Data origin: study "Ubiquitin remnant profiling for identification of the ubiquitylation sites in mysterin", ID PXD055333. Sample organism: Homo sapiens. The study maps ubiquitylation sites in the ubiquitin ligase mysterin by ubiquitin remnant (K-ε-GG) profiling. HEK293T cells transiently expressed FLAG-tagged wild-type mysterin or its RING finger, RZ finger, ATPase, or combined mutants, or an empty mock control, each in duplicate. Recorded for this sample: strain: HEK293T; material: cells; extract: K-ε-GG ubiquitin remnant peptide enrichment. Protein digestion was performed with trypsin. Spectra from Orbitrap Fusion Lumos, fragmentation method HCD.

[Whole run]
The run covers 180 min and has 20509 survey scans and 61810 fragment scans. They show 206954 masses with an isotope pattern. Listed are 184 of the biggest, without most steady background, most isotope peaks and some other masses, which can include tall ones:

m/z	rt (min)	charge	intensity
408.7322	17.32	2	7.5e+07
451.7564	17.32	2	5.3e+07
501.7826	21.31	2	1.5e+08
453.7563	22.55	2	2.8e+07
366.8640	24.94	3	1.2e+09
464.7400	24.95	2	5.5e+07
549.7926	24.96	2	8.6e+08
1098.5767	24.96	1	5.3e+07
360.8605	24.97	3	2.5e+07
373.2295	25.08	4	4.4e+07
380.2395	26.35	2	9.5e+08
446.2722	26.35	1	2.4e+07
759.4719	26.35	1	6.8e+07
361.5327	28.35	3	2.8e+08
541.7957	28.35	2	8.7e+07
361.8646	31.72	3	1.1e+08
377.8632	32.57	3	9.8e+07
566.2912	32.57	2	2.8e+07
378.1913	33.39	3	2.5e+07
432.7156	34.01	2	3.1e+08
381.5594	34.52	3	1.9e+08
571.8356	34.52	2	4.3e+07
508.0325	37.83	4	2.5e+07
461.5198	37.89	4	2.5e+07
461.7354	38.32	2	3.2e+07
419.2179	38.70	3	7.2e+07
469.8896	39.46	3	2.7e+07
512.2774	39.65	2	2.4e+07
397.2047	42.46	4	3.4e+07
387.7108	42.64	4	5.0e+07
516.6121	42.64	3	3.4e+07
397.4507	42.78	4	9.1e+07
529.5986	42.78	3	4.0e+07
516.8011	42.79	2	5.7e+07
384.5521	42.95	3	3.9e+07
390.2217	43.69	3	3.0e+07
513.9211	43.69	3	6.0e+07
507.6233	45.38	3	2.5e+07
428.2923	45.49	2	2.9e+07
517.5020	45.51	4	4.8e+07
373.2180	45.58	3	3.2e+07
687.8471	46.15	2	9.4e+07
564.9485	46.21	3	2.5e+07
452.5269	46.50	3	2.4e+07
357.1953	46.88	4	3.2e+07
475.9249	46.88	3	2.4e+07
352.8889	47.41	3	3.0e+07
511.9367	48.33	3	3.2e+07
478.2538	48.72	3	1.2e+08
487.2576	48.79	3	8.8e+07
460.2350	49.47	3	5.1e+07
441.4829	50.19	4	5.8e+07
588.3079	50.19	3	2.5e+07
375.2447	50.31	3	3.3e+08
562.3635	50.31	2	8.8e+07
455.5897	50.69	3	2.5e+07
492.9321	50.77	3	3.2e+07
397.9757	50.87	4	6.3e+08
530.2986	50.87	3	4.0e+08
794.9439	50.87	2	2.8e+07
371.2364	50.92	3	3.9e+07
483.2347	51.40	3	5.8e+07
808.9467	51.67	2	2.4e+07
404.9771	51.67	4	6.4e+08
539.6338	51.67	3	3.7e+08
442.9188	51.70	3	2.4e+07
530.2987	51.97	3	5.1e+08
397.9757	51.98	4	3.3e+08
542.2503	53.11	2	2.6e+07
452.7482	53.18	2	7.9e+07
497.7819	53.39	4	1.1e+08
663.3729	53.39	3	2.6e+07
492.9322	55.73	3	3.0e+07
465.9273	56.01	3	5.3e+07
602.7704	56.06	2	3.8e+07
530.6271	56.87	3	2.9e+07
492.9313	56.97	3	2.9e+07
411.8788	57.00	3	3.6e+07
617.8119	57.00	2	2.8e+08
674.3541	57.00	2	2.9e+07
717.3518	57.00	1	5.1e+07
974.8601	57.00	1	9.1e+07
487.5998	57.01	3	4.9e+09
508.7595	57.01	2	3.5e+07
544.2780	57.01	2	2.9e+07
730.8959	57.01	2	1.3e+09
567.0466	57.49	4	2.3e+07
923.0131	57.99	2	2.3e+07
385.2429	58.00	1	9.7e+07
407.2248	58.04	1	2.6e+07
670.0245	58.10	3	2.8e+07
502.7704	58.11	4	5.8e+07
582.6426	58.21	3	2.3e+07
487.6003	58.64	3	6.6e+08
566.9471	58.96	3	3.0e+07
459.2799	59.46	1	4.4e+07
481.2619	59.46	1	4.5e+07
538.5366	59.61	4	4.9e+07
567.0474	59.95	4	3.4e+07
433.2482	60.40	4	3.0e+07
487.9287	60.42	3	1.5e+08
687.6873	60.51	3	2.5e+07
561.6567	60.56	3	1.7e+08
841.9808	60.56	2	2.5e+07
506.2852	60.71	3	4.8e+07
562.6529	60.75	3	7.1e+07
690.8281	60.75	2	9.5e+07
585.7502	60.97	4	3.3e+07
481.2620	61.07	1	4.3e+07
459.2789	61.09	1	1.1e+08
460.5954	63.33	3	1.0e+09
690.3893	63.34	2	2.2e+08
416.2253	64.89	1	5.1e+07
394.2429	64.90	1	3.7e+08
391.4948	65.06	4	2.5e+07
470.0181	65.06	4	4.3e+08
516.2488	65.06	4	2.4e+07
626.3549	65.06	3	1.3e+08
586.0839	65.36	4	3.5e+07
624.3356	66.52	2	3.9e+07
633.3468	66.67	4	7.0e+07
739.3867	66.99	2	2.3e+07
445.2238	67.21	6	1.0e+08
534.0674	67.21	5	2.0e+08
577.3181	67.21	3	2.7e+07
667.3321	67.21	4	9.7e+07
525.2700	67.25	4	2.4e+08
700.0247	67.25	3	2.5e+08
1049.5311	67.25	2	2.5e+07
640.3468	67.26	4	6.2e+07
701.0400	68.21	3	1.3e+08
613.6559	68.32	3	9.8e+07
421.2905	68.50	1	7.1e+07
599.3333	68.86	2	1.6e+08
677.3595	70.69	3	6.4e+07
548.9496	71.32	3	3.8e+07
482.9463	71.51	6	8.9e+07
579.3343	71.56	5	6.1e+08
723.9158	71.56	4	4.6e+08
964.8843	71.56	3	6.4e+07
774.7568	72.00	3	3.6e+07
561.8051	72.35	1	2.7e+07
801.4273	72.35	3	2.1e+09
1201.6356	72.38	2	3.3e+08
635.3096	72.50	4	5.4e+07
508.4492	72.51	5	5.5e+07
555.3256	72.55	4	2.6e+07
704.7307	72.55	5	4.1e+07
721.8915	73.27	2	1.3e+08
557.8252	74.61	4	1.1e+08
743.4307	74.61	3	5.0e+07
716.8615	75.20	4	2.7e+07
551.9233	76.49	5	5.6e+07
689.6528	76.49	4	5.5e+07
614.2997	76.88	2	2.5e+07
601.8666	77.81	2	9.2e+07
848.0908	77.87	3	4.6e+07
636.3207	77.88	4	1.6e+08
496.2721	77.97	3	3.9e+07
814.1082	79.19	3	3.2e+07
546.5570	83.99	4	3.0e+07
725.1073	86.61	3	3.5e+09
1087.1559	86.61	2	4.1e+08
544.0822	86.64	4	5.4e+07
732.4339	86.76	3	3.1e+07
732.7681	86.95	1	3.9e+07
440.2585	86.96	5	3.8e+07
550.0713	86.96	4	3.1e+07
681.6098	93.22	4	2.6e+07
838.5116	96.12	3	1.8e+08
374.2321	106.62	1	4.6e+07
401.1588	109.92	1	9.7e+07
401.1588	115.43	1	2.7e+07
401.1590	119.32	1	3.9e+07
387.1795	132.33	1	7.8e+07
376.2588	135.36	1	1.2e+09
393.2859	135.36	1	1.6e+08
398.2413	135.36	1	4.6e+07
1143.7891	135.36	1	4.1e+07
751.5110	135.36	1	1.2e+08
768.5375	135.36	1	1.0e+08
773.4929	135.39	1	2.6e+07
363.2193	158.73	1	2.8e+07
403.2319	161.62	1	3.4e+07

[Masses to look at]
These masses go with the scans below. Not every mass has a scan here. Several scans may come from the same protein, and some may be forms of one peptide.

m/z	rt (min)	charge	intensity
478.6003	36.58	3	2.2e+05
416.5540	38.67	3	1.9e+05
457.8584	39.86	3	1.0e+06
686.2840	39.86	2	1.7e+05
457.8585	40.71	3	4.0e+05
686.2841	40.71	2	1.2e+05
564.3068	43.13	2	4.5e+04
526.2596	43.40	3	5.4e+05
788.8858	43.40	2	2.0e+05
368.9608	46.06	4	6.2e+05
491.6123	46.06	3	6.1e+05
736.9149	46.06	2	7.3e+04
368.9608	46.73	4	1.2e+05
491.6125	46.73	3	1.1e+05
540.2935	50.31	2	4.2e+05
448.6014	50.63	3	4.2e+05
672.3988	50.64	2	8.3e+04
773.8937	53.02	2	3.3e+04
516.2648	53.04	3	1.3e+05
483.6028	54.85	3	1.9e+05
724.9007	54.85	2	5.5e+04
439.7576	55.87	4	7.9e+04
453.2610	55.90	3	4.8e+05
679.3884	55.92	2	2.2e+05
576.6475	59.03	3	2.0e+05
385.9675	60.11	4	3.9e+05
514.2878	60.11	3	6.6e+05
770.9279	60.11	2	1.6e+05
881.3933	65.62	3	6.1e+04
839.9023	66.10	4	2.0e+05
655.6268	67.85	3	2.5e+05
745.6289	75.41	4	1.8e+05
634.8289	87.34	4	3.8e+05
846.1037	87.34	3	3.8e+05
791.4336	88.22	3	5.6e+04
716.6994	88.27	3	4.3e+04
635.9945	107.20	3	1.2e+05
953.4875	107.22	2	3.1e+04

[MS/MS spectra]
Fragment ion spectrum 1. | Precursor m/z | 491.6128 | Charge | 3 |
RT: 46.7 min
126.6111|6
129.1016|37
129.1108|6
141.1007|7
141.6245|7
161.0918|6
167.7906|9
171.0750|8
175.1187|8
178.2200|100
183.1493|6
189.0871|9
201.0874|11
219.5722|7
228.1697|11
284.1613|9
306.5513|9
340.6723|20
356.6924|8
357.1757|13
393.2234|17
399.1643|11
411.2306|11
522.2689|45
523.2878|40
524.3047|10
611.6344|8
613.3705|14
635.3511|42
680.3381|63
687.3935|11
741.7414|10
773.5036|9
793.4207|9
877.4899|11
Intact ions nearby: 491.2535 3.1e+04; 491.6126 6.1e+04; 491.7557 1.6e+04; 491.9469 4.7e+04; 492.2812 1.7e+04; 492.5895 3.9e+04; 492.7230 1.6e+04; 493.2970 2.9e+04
First choice: VKAEPAK[+114.0429]IEAFR 0.99
From: Phosphoglycerate kinase 1 (PGK1, P00558)
Peaks accounted for:
175.1187 y1
393.2234 y3
522.2689 y4
635.3511 y5
877.4899 y6
523.2878 y8 2+
228.1697 b2
141.1007 b3-H2O 2+
411.2306 b4-NH3

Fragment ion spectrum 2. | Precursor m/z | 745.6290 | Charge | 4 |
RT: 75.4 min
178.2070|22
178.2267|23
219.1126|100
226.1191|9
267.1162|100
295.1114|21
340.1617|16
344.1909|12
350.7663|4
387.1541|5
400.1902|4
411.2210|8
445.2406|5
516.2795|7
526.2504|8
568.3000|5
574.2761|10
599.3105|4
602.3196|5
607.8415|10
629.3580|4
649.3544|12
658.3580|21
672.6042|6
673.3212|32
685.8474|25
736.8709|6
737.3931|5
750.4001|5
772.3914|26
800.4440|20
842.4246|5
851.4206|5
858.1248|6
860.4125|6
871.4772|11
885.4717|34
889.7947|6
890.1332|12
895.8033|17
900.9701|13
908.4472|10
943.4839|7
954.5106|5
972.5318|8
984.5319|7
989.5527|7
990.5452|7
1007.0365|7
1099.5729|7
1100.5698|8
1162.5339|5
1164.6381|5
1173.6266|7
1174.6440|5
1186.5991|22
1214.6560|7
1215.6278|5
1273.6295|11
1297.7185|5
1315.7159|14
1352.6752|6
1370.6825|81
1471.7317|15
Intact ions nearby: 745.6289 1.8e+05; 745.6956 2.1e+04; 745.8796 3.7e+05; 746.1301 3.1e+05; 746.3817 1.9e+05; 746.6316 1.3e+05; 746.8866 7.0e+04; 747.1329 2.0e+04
First choice: YMPQNPHIIATK[+114.0429]TPSSDVLVFDYTK 0.99
From: Histone-binding protein RBBP7 (RBBP7, Q16576)
Peaks accounted for:
411.2210 y3
526.2504 y4
673.3212 y5
772.3914 y6
885.4717 y7
984.5319 y8
1099.5729 y9
1186.5991 y10
1273.6295 y11
1370.6825 y12
685.8474 y12 2+
1471.7317 y13
943.4839 y16 2+
750.4001 y19 3+
1173.6266 y20 2+
895.8033 y23 3+
295.1114 b2
1352.6752 y12-H2O
267.1162 a2
226.1191 internal PQ
340.1617 internal PQN
344.1909 internal TK[+114.0429]
387.1541 internal PSSD
445.2406 internal TK[+114.0429]T
516.2795 internal ATK[+114.0429]T
574.2761 internal PQNPH
1100.5698 y9 isotope

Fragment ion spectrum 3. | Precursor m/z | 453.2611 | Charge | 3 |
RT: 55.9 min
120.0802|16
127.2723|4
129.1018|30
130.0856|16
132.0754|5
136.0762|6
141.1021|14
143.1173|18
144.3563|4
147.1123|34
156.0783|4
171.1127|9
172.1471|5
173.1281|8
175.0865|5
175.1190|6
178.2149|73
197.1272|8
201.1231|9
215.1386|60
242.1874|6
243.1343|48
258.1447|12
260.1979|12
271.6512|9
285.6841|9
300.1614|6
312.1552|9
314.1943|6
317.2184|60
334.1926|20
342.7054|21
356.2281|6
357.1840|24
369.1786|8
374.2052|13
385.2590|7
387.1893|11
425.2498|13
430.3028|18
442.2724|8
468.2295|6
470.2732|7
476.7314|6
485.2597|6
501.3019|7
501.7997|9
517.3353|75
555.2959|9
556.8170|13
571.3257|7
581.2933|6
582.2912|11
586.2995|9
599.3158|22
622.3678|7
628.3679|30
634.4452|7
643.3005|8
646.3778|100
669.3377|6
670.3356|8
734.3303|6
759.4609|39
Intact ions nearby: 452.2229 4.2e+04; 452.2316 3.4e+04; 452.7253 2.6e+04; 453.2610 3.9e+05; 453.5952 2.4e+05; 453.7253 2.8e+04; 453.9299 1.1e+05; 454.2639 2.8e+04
First choice: IENK[+114.0429]IESIGLK 0.99
From: PRA1 family protein 2 (PRAF2, O60831)
Peaks accounted for:
147.1123 y1
260.1979 y2
317.2184 y3
430.3028 y4
517.3353 y5
646.3778 y6
759.4609 y7
501.3019 y8 2+
243.1343 b2
599.3158 b4
300.1614 b4 2+
129.1018 y1-H2O
130.0856 y1-NH3
242.1874 y2-H2O
628.3679 y6-H2O
582.2912 b4-NH3
215.1386 a2
143.1173 internal IG-CO
171.1127 internal IG
173.1281 internal SI-CO
201.1231 internal SI
258.1447 internal SIG
356.2281 internal K[+114.0429]I
387.1893 internal ESIG
470.2732 internal NK[+114.0429]I
501.7997 y8 2+ isotope

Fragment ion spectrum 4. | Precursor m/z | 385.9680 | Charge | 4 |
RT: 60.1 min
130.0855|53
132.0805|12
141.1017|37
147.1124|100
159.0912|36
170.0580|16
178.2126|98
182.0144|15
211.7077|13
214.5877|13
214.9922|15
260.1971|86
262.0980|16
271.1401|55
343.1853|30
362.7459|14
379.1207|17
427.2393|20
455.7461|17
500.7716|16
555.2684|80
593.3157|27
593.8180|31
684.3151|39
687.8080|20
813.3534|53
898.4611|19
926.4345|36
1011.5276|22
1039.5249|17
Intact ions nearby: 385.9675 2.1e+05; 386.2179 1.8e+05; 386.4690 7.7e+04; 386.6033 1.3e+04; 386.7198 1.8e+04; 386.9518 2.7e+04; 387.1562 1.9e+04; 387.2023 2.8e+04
First choice: LK[+114.0429]WRPDEEILK 0.99
From: RNA-binding protein RO60 (RO60, P10155)
Peaks accounted for:
147.1124 y1
260.1971 y2
593.3157 y9 2+
455.7461 b6 2+
1039.5249 b7
130.0855 y1-NH3
1011.5276 a7
555.2684 internal WRPD
159.0912 W immonium
593.8180 y9 2+ isotope

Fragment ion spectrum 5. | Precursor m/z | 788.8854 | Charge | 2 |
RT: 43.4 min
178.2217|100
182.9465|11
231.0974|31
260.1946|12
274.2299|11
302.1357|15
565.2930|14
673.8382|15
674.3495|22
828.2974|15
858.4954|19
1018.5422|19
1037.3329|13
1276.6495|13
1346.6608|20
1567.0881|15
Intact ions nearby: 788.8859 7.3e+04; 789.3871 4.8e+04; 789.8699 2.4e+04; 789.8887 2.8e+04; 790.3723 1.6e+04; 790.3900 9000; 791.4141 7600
First choice: TEAEQC[+57.0215]K[+114.0429]NLELK 0.90
From: U5 small nuclear ribonucleoprotein 200 kDa helicase (SNRNP200, O75643)
Peaks accounted for:
260.1946 y2
858.4954 y6
1018.5422 y7
1346.6608 y10
673.8382 y10 2+
231.0974 b2
302.1357 b3
565.2930 y8-NH3 2+

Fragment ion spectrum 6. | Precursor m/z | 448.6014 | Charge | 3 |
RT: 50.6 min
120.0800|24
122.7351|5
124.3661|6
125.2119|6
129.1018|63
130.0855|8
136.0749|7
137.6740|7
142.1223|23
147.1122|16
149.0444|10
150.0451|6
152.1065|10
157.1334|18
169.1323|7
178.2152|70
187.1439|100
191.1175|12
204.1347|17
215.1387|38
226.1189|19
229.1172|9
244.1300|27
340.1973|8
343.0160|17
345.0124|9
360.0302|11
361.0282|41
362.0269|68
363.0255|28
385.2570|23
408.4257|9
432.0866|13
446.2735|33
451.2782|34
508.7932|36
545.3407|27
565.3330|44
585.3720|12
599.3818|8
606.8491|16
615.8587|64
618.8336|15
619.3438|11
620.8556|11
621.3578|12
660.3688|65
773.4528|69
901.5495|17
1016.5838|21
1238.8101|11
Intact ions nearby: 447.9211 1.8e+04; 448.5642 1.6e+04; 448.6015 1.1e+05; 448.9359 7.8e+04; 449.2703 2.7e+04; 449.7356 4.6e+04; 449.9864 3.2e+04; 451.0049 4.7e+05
First choice: LTLDKLDVK[+114.0429]GK 0.99
From: Phosphoglycerate kinase 1 (PGK1, P00558)
Peaks accounted for:
147.1122 y1
204.1347 y2
446.2735 y3
545.3407 y4
660.3688 y5
773.4528 y6
901.5495 y7
451.2782 y7 2+
1016.5838 y8
508.7932 y8 2+
565.3330 y9 2+
615.8587 y10 2+
215.1387 b2
129.1018 y1-H2O
130.0855 y1-NH3
606.8491 y10-H2O 2+
187.1439 a2
229.1172 internal LD
244.1300 internal DK

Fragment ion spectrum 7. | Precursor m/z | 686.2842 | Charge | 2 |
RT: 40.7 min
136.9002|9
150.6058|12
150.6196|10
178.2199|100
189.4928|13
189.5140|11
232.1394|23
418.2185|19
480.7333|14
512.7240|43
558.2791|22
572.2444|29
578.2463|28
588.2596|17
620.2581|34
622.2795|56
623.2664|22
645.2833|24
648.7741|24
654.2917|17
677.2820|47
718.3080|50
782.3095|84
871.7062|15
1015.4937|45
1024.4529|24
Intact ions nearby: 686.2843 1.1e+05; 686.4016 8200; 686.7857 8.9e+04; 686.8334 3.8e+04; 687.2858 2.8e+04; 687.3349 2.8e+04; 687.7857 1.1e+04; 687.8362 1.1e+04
First choice: ESMK[+114.0429]C[+57.0215]GM[+15.9949]WGR 0.99
From: RNA-binding protein RO60 (RO60, P10155)
Peaks accounted for:
232.1394 y2
418.2185 y3
622.2795 y5
782.3095 y6
1024.4529 y7
512.7240 y7 2+
578.2463 y8 2+
558.2791 y5-CH4SO
718.3080 y6-CH4SO
572.2444 b4-H2O
677.2820 precursor-H2O 2+

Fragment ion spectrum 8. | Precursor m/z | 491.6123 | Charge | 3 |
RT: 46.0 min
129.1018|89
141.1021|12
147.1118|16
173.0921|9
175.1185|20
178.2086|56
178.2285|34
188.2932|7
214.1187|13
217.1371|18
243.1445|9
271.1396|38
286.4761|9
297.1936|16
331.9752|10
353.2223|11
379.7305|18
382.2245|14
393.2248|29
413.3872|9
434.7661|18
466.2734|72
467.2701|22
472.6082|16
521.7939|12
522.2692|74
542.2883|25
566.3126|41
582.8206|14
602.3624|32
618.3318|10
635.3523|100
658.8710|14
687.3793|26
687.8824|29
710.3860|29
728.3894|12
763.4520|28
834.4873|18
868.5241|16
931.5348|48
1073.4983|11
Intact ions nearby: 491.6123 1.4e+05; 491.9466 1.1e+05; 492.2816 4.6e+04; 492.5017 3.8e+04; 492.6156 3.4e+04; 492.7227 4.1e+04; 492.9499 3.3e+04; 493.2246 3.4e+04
Same precursor as scan 1. A modification may sit on another residue here, which would move the fragments between the two sites. Shared peaks include scan 1's y1, y3, y4 and y5.
First choice: VK[+114.0429]AEPAKIEAFR 0.99
From: Phosphoglycerate kinase 1 (PGK1, P00558)
Peaks accounted for:
175.1185 y1
393.2248 y3
522.2692 y4
635.3523 y5
763.4520 y6
382.2245 y6 2+
834.4873 y7
931.5348 y8
466.2734 y8 2+
566.3126 y10 2+
687.3793 y11 2+
542.2883 b4
710.3860 b6
618.3318 y5-NH3
521.7939 y9-H2O 2+
297.1936 internal PAK
687.8824 y11 2+ isotope

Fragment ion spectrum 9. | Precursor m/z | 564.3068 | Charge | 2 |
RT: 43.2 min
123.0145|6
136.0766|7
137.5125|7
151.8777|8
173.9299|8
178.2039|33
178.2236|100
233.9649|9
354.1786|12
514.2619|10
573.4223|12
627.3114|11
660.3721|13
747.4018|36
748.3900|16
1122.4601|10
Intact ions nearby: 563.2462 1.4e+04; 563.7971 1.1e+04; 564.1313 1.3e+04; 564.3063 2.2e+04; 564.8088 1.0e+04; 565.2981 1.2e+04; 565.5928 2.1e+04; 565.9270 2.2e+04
First choice: [-17.0265]-QGLVSK[+114.0429]SSPK 0.40; [-17.0265]-QGLVSKSSPK[+114.0429] 0.15; another sequence or form 0.45
The fragments leave the site open.
From: Carboxy-terminal domain RNA polymerase II polypeptide A small phosphatase 2 (CTDSP2, O14595), if the peptide is right
Peaks accounted for under the best match:
660.3721 y5
747.4018 y6

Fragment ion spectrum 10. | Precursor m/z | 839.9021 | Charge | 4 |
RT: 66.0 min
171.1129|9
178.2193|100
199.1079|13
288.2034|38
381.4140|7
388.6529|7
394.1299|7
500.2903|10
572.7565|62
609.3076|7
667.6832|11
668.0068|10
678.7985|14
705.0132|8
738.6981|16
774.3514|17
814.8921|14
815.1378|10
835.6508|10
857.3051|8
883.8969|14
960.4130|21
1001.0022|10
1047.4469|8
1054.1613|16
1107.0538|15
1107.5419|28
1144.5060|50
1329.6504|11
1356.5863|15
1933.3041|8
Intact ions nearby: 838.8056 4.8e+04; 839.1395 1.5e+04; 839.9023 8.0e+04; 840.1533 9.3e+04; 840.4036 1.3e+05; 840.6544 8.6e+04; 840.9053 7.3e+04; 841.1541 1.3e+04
First choice: TPSSDVLVFDYTKHPAK[+114.0429]PDPSGEC[+57.0215]NPDLR 0.75; TPSSDVLVFDYTK[+114.0429]HPAKPDPSGEC[+57.0215]NPDLR 0.15
The fragments leave the site open.
From: Histone-binding protein RBBP7 (RBBP7, Q16576)
Peaks accounted for under the best match:
288.2034 y2
500.2903 y4
774.3514 y6
960.4130 y8
1047.4469 y9
1144.5060 y10
572.7565 y10 2+
1356.5863 y12
678.7985 y12 2+
883.8969 y15 2+
199.1079 b2
1001.0022 b17 2+
667.6832 b17 3+
1107.0538 b19 2+
171.1129 a2
835.6508 precursor-NH3 4+

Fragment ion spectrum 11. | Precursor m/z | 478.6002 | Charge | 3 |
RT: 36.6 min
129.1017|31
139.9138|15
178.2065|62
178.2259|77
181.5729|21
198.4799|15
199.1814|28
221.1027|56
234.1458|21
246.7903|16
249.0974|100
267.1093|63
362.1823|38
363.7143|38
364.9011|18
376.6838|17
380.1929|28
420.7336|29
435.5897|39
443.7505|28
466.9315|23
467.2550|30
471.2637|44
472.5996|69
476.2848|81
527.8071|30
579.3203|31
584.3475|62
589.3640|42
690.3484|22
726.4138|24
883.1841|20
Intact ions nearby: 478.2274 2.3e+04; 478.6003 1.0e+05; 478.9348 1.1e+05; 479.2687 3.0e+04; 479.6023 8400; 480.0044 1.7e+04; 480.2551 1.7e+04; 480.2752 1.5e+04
First choice: EHLLTNHLK[+114.0429]SK 0.75; EHLLTNHLKSK[+114.0429] 0.25
The fragments leave the site open.
From: RNA-binding protein RO60 (RO60, P10155)
Peaks accounted for under the best match:
234.1458 y2
476.2848 y3
589.3640 y4
363.7143 y5 2+
420.7336 y6 2+
471.2637 y7 2+
527.8071 y8 2+
584.3475 y9 2+
435.5897 y10 3+
267.1093 b2
380.1929 b3
129.1017 y1-H2O
249.0974 b2-H2O
362.1823 b3-H2O
690.3484 b6-H2O
472.5996 precursor-H2O 3+

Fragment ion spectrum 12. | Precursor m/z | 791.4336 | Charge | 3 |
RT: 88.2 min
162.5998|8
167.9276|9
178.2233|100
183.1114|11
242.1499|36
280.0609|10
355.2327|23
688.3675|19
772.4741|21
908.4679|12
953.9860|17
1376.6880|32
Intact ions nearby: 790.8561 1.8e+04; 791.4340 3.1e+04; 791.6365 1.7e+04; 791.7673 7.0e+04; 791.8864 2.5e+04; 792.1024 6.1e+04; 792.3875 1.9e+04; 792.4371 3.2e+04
First choice: GAIILSSLLQSC[+57.0215]DLEVANK[+114.0429]VK 0.55; another sequence or form 0.45
From: Pumilio homolog 3 (PUM3, Q15397), if the peptide is right
Peaks accounted for:
772.4741 y6
1376.6880 y11
242.1499 b3
355.2327 b4

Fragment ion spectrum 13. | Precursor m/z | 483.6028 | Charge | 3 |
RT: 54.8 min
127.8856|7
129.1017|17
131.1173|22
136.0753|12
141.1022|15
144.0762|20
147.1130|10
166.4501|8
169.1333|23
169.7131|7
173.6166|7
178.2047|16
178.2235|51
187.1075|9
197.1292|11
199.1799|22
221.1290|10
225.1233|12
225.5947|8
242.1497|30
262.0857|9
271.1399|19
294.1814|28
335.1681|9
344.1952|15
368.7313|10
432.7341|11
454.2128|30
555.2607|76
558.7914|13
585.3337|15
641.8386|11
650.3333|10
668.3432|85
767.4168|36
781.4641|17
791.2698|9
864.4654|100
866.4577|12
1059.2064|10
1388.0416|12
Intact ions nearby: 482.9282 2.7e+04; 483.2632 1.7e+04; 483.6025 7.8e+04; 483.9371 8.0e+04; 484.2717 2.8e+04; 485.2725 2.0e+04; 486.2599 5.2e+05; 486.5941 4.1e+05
First choice: LQTK[+114.0429]PVITC[+57.0215]FK 0.99
From: Tetraspanin-6 (TSPAN6, O43657)
Peaks accounted for:
147.1130 y1
294.1814 y2
454.2128 y3
555.2607 y4
668.3432 y5
767.4168 y6
864.4654 y7
432.7341 y7 2+
242.1497 b2
585.3337 b4
781.4641 b6
129.1017 y1-H2O
650.3333 y5-H2O
225.1233 b2-NH3
169.1333 internal PV-CO
197.1292 internal PV
262.0857 internal TC[+57.0215]
344.1952 internal TK[+114.0429]

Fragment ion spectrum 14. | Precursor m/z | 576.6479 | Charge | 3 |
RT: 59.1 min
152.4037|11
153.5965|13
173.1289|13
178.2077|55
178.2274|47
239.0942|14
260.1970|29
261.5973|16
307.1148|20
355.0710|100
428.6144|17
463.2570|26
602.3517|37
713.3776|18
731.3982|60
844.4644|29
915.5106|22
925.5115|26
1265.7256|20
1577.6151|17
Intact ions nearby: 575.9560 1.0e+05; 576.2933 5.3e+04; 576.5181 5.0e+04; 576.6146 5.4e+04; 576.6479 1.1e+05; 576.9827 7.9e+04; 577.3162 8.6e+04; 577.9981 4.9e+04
First choice: LSQNK[+114.0429]QALEGLGDLK 0.90
From: Histidine--tRNA ligase, cytoplasmic (HARS1, P12081) (or a close relative)
Peaks accounted for:
260.1970 y2
602.3517 y6
731.3982 y7
844.4644 y8
915.5106 y9
713.3776 y7-H2O
173.1289 a2

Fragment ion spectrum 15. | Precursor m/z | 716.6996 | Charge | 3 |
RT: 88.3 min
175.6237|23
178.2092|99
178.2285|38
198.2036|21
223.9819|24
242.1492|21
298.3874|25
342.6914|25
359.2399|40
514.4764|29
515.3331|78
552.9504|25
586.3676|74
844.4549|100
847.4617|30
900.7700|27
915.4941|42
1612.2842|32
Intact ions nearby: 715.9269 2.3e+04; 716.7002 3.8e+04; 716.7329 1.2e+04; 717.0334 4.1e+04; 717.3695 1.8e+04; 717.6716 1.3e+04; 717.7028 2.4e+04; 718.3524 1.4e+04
First choice: YLK[+114.0429]DLVEEEAEEAGVALR 0.90
From: Interleukin-1 receptor-associated kinase 1 (IRAK1, P51617)
Peaks accounted for:
359.2399 y3
515.3331 y5
586.3676 y6
844.4549 y8
915.4941 y9

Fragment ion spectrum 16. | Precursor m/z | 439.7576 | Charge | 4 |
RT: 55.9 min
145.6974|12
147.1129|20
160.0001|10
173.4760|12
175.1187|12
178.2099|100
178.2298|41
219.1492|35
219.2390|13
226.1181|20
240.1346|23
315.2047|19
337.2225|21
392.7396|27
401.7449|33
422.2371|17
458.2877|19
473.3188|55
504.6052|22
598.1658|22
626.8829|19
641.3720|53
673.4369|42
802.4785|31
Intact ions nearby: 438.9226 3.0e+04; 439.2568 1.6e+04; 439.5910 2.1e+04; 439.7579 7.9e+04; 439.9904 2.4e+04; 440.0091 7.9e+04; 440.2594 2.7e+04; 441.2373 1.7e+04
First choice: NKIENK[+114.0429]IESIGLKR 0.75; NK[+114.0429]IENKIESIGLKR 0.10
The fragments leave the site open.
From: PRA1 family protein 2 (PRAF2, O60831)
Peaks accounted for under the best match:
175.1187 y1
473.3188 y4
673.4369 y6
337.2225 y6 2+
802.4785 y7
401.7449 y7 2+
458.2877 y8 2+
392.7396 y7-H2O 2+
226.1181 b2-NH3

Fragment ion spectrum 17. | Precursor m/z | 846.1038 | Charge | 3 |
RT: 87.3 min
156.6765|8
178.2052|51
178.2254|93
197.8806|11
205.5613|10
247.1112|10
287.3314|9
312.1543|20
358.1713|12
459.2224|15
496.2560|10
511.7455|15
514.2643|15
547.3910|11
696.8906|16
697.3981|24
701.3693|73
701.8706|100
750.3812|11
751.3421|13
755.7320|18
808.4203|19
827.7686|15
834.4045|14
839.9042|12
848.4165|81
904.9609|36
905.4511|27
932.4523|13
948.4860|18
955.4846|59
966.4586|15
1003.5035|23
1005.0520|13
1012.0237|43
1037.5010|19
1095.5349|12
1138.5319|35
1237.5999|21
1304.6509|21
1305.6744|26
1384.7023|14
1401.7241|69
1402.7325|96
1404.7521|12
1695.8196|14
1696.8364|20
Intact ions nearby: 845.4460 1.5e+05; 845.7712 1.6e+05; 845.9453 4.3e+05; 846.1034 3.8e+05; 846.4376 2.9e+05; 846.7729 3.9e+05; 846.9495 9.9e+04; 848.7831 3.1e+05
First choice: N[+0.9840]GVK[+114.0429]ITLPVDFVTADKFDENAK 0.90
From: Phosphoglycerate kinase 1 (PGK1, P00558)
Peaks accounted for:
966.4586 y8
1037.5010 y9
1138.5319 y10
1237.5999 y11
1695.8196 y15
848.4165 y15 2+
904.9609 y16 2+
955.4846 y17 2+
1012.0237 y18 2+
755.7320 y19 3+
514.2643 b4
834.4045 y7-NH3
839.9042 y15-NH3 2+
1003.5035 y18-NH3 2+
496.2560 b4-H2O
312.1543 internal PVD
459.2224 internal PVDF
1696.8364 y15 isotope

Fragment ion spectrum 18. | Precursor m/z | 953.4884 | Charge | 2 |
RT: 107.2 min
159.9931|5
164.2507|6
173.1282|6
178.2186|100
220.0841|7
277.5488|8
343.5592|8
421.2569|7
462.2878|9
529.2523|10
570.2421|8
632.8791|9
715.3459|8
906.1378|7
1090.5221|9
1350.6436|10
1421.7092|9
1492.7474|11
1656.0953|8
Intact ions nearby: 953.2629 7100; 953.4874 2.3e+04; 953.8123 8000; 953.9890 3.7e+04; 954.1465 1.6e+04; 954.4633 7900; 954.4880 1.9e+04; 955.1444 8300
First choice: TLQAAAFLDFLWHNMK 0.90
From: Transducin beta-like protein 3 (TBL3, Q12788)
Peaks accounted for:
529.2523 y4
715.3459 y5
1090.5221 y8
1350.6436 y10
1421.7092 y11
1492.7474 y12

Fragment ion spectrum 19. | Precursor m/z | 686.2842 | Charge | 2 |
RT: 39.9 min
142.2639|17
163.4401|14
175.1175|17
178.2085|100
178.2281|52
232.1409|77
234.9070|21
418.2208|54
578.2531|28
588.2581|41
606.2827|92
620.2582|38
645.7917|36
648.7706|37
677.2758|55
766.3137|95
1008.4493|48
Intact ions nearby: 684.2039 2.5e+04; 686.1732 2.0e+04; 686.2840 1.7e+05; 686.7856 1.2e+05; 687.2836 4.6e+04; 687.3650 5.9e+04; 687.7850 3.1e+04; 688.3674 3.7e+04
The same precursor as scan 7. A modification may sit on another residue here, which would move the fragments between the two sites. Shared peaks include scan 7's y2, y3 and y8 2+.
First choice: ESM[+15.9949]K[+114.0429]C[+57.0215]GMWGR 0.99
From: RNA-binding protein RO60 (RO60, P10155)
Peaks accounted for:
175.1175 y1
232.1409 y2
418.2208 y3
606.2827 y5
766.3137 y6
1008.4493 y7
578.2531 y8 2+
677.2758 precursor-H2O 2+

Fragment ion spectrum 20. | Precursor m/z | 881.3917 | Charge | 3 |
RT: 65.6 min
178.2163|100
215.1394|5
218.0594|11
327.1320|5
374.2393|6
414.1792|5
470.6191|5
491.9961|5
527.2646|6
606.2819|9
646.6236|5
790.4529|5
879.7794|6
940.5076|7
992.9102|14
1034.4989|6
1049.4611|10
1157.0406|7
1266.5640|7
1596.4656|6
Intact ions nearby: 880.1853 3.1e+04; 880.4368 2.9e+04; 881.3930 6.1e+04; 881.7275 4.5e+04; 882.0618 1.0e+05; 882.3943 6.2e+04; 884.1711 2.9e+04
First choice: GC[+57.0215]ITIIGGGDTATC[+57.0215]C[+57.0215]AK[+114.0429]WNTEDK 0.60; another sequence or form 0.40
From: Phosphoglycerate kinase 1 (PGK1, P00558), if the peptide is right
Peaks accounted for:
606.2819 y5
1034.4989 y7
992.9102 y17 2+
1049.4611 y18 2+
218.0594 b2
414.1792 b4-H2O
527.2646 b5-H2O

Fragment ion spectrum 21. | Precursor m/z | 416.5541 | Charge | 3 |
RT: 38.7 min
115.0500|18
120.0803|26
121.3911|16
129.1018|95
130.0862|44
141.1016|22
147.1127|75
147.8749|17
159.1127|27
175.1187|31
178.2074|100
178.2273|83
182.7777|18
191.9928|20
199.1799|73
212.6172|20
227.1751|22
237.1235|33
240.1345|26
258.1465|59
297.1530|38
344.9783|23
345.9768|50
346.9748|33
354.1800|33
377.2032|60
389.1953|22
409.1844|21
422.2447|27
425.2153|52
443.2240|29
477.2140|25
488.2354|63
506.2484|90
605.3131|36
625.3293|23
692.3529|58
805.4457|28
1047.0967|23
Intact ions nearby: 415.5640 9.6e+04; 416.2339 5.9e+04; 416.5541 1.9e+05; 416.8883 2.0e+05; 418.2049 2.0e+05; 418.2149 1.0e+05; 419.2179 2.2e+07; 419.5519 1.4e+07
First choice: EK[+114.0429]ALSVETEK 0.99
From: RNA-binding protein RO60 (RO60, P10155)
Peaks accounted for:
147.1127 y1
377.2032 y3
506.2484 y4
605.3131 y5
692.3529 y6
443.2240 b3
129.1018 y1-H2O
130.0862 y1-NH3
258.1465 y2-H2O
488.2354 y4-H2O
354.1800 b2-H2O
425.2153 b3-H2O
625.3293 b5-H2O

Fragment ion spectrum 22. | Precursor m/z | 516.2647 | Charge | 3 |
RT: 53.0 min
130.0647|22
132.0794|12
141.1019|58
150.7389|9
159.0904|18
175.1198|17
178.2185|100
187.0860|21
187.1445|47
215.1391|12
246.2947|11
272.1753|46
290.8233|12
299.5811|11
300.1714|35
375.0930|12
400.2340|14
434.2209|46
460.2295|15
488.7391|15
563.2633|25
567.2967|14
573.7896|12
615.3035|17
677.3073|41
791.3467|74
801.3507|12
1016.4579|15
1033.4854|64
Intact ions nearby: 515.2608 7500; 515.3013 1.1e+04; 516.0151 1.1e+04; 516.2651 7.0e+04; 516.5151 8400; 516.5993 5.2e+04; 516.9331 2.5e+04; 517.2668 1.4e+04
First choice: LWTIK[+114.0429]NNEC[+57.0215]VR 0.99
From: Transducin beta-like protein 3 (TBL3, Q12788)
Peaks accounted for:
175.1198 y1
434.2209 y3
563.2633 y4
677.3073 y5
791.3467 y6
1033.4854 y7
573.7896 y8 2+
300.1714 b2
1016.4579 y7-NH3
615.3035 y9-H2O 2+
272.1753 a2
187.1445 internal TI-CO
215.1391 internal TI
159.0904 W immonium

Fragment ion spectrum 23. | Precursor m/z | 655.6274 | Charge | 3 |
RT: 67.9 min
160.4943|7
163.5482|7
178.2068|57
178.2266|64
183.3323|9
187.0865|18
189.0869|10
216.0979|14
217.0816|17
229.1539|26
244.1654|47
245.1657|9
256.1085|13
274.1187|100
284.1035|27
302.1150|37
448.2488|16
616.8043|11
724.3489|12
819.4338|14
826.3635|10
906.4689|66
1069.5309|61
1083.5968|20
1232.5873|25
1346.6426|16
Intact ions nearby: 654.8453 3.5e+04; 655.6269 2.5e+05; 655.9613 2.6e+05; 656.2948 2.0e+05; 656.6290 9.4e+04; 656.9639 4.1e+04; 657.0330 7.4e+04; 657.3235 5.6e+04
First choice: DWTDTNYYSEK[+114.0429]GFPK 0.99
From: Tetraspanin-6 (TSPAN6, O43657)
Peaks accounted for:
244.1654 y2
448.2488 y4
819.4338 y6
906.4689 y7
1069.5309 y8
1232.5873 y9
616.8043 y9 2+
1346.6426 y10
724.3489 y11 2+
302.1150 b2
284.1035 b2-H2O
274.1187 a2
189.0869 internal TD-CO
216.0979 internal TN
217.0816 internal TD

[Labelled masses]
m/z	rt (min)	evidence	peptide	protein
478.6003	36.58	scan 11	EHLLTNHLK[+114.0429]SK (site uncertain)	RO60
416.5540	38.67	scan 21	EK[+114.0429]ALSVETEK	RO60
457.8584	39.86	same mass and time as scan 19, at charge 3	ESM[+15.9949]K[+114.0429]C[+57.0215]GMWGR	RO60
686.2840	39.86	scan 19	ESM[+15.9949]K[+114.0429]C[+57.0215]GMWGR	RO60
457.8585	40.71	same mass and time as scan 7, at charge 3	ESMK[+114.0429]C[+57.0215]GM[+15.9949]WGR	RO60
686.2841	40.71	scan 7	ESMK[+114.0429]C[+57.0215]GM[+15.9949]WGR	RO60
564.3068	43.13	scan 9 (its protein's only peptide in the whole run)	[-17.0265]-QGLVSK[+114.0429]SSPK (only a guess)	CTDSP2, if the peptide is right (rests on one peptide)
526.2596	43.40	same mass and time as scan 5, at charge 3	TEAEQC[+57.0215]K[+114.0429]NLELK	SNRNP200
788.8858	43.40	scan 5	TEAEQC[+57.0215]K[+114.0429]NLELK	SNRNP200
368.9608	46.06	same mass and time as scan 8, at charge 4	VK[+114.0429]AEPAKIEAFR	PGK1
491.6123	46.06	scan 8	VK[+114.0429]AEPAKIEAFR	PGK1
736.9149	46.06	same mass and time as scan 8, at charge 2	VK[+114.0429]AEPAKIEAFR	PGK1
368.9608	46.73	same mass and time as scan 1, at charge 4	VKAEPAK[+114.0429]IEAFR	PGK1
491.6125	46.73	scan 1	VKAEPAK[+114.0429]IEAFR	PGK1
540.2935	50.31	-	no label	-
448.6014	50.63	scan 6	LTLDKLDVK[+114.0429]GK	PGK1
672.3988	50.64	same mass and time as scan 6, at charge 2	LTLDKLDVK[+114.0429]GK	PGK1
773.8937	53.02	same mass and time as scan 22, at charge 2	LWTIK[+114.0429]NNEC[+57.0215]VR	TBL3
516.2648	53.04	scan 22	LWTIK[+114.0429]NNEC[+57.0215]VR	TBL3
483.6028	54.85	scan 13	LQTK[+114.0429]PVITC[+57.0215]FK	TSPAN6
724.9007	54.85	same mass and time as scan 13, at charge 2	LQTK[+114.0429]PVITC[+57.0215]FK	TSPAN6
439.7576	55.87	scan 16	NKIENK[+114.0429]IESIGLKR (site uncertain)	PRAF2
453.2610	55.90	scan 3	IENK[+114.0429]IESIGLK	PRAF2
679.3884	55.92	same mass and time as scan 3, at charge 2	IENK[+114.0429]IESIGLK	PRAF2
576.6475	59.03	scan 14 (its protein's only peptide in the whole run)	LSQNK[+114.0429]QALEGLGDLK	HARS1 (or a close relative) (rests on one peptide)
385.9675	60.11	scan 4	LK[+114.0429]WRPDEEILK	RO60
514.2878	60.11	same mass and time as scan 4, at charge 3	LK[+114.0429]WRPDEEILK	RO60
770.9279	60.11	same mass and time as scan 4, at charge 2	LK[+114.0429]WRPDEEILK	RO60
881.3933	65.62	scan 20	GC[+57.0215]ITIIGGGDTATC[+57.0215]C[+57.0215]AK[+114.0429]WNTEDK (uncertain)	PGK1, if the peptide is right
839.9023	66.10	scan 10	TPSSDVLVFDYTKHPAK[+114.0429]PDPSGEC[+57.0215]NPDLR (site uncertain)	RBBP7
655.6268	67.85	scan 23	DWTDTNYYSEK[+114.0429]GFPK	TSPAN6
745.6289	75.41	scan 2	YMPQNPHIIATK[+114.0429]TPSSDVLVFDYTK	RBBP7
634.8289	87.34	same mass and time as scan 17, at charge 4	N[+0.9840]GVK[+114.0429]ITLPVDFVTADKFDENAK	PGK1
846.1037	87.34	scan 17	N[+0.9840]GVK[+114.0429]ITLPVDFVTADKFDENAK	PGK1
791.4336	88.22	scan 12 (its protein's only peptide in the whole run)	GAIILSSLLQSC[+57.0215]DLEVANK[+114.0429]VK (uncertain)	PUM3, if the peptide is right (rests on one peptide)
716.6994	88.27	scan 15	YLK[+114.0429]DLVEEEAEEAGVALR	IRAK1
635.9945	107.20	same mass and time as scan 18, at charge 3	TLQAAAFLDFLWHNMK	TBL3
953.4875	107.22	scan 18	TLQAAAFLDFLWHNMK	TBL3

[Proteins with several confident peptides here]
- Scans 1, 6, 8 and 17: 3 peptides of Phosphoglycerate kinase 1 (PGK1, P00558). These scans cover residues 7-17, 140-151 and 276-297 of its 417 residues. Scan 20 may belong here too.
- Scans 2 and 10: 2 peptides of Histone-binding protein RBBP7 (RBBP7, Q16576). These scans cover residues 131-171 of its 425 residues.
- Scans 3 and 16: 2 peptides of PRA1 family protein 2 (PRAF2, O60831). These scans cover residues 147-160 of its 178 residues.
- Scans 4, 7, 11, 19 and 21: 4 peptides of RNA-binding protein RO60 (RO60, P10155). These scans cover residues 137-146, 215-224, 256-266 and 341-351 of its 538 residues.
- Scans 13 and 23: 2 peptides of Tetraspanin-6 (TSPAN6, O43657). These scans cover residues 8-18 and 161-175 of its 245 residues.
- Scans 18 and 22: 2 peptides of Transducin beta-like protein 3 (TBL3, Q12788). These scans cover residues 589-599 and 774-789 of its 808 residues.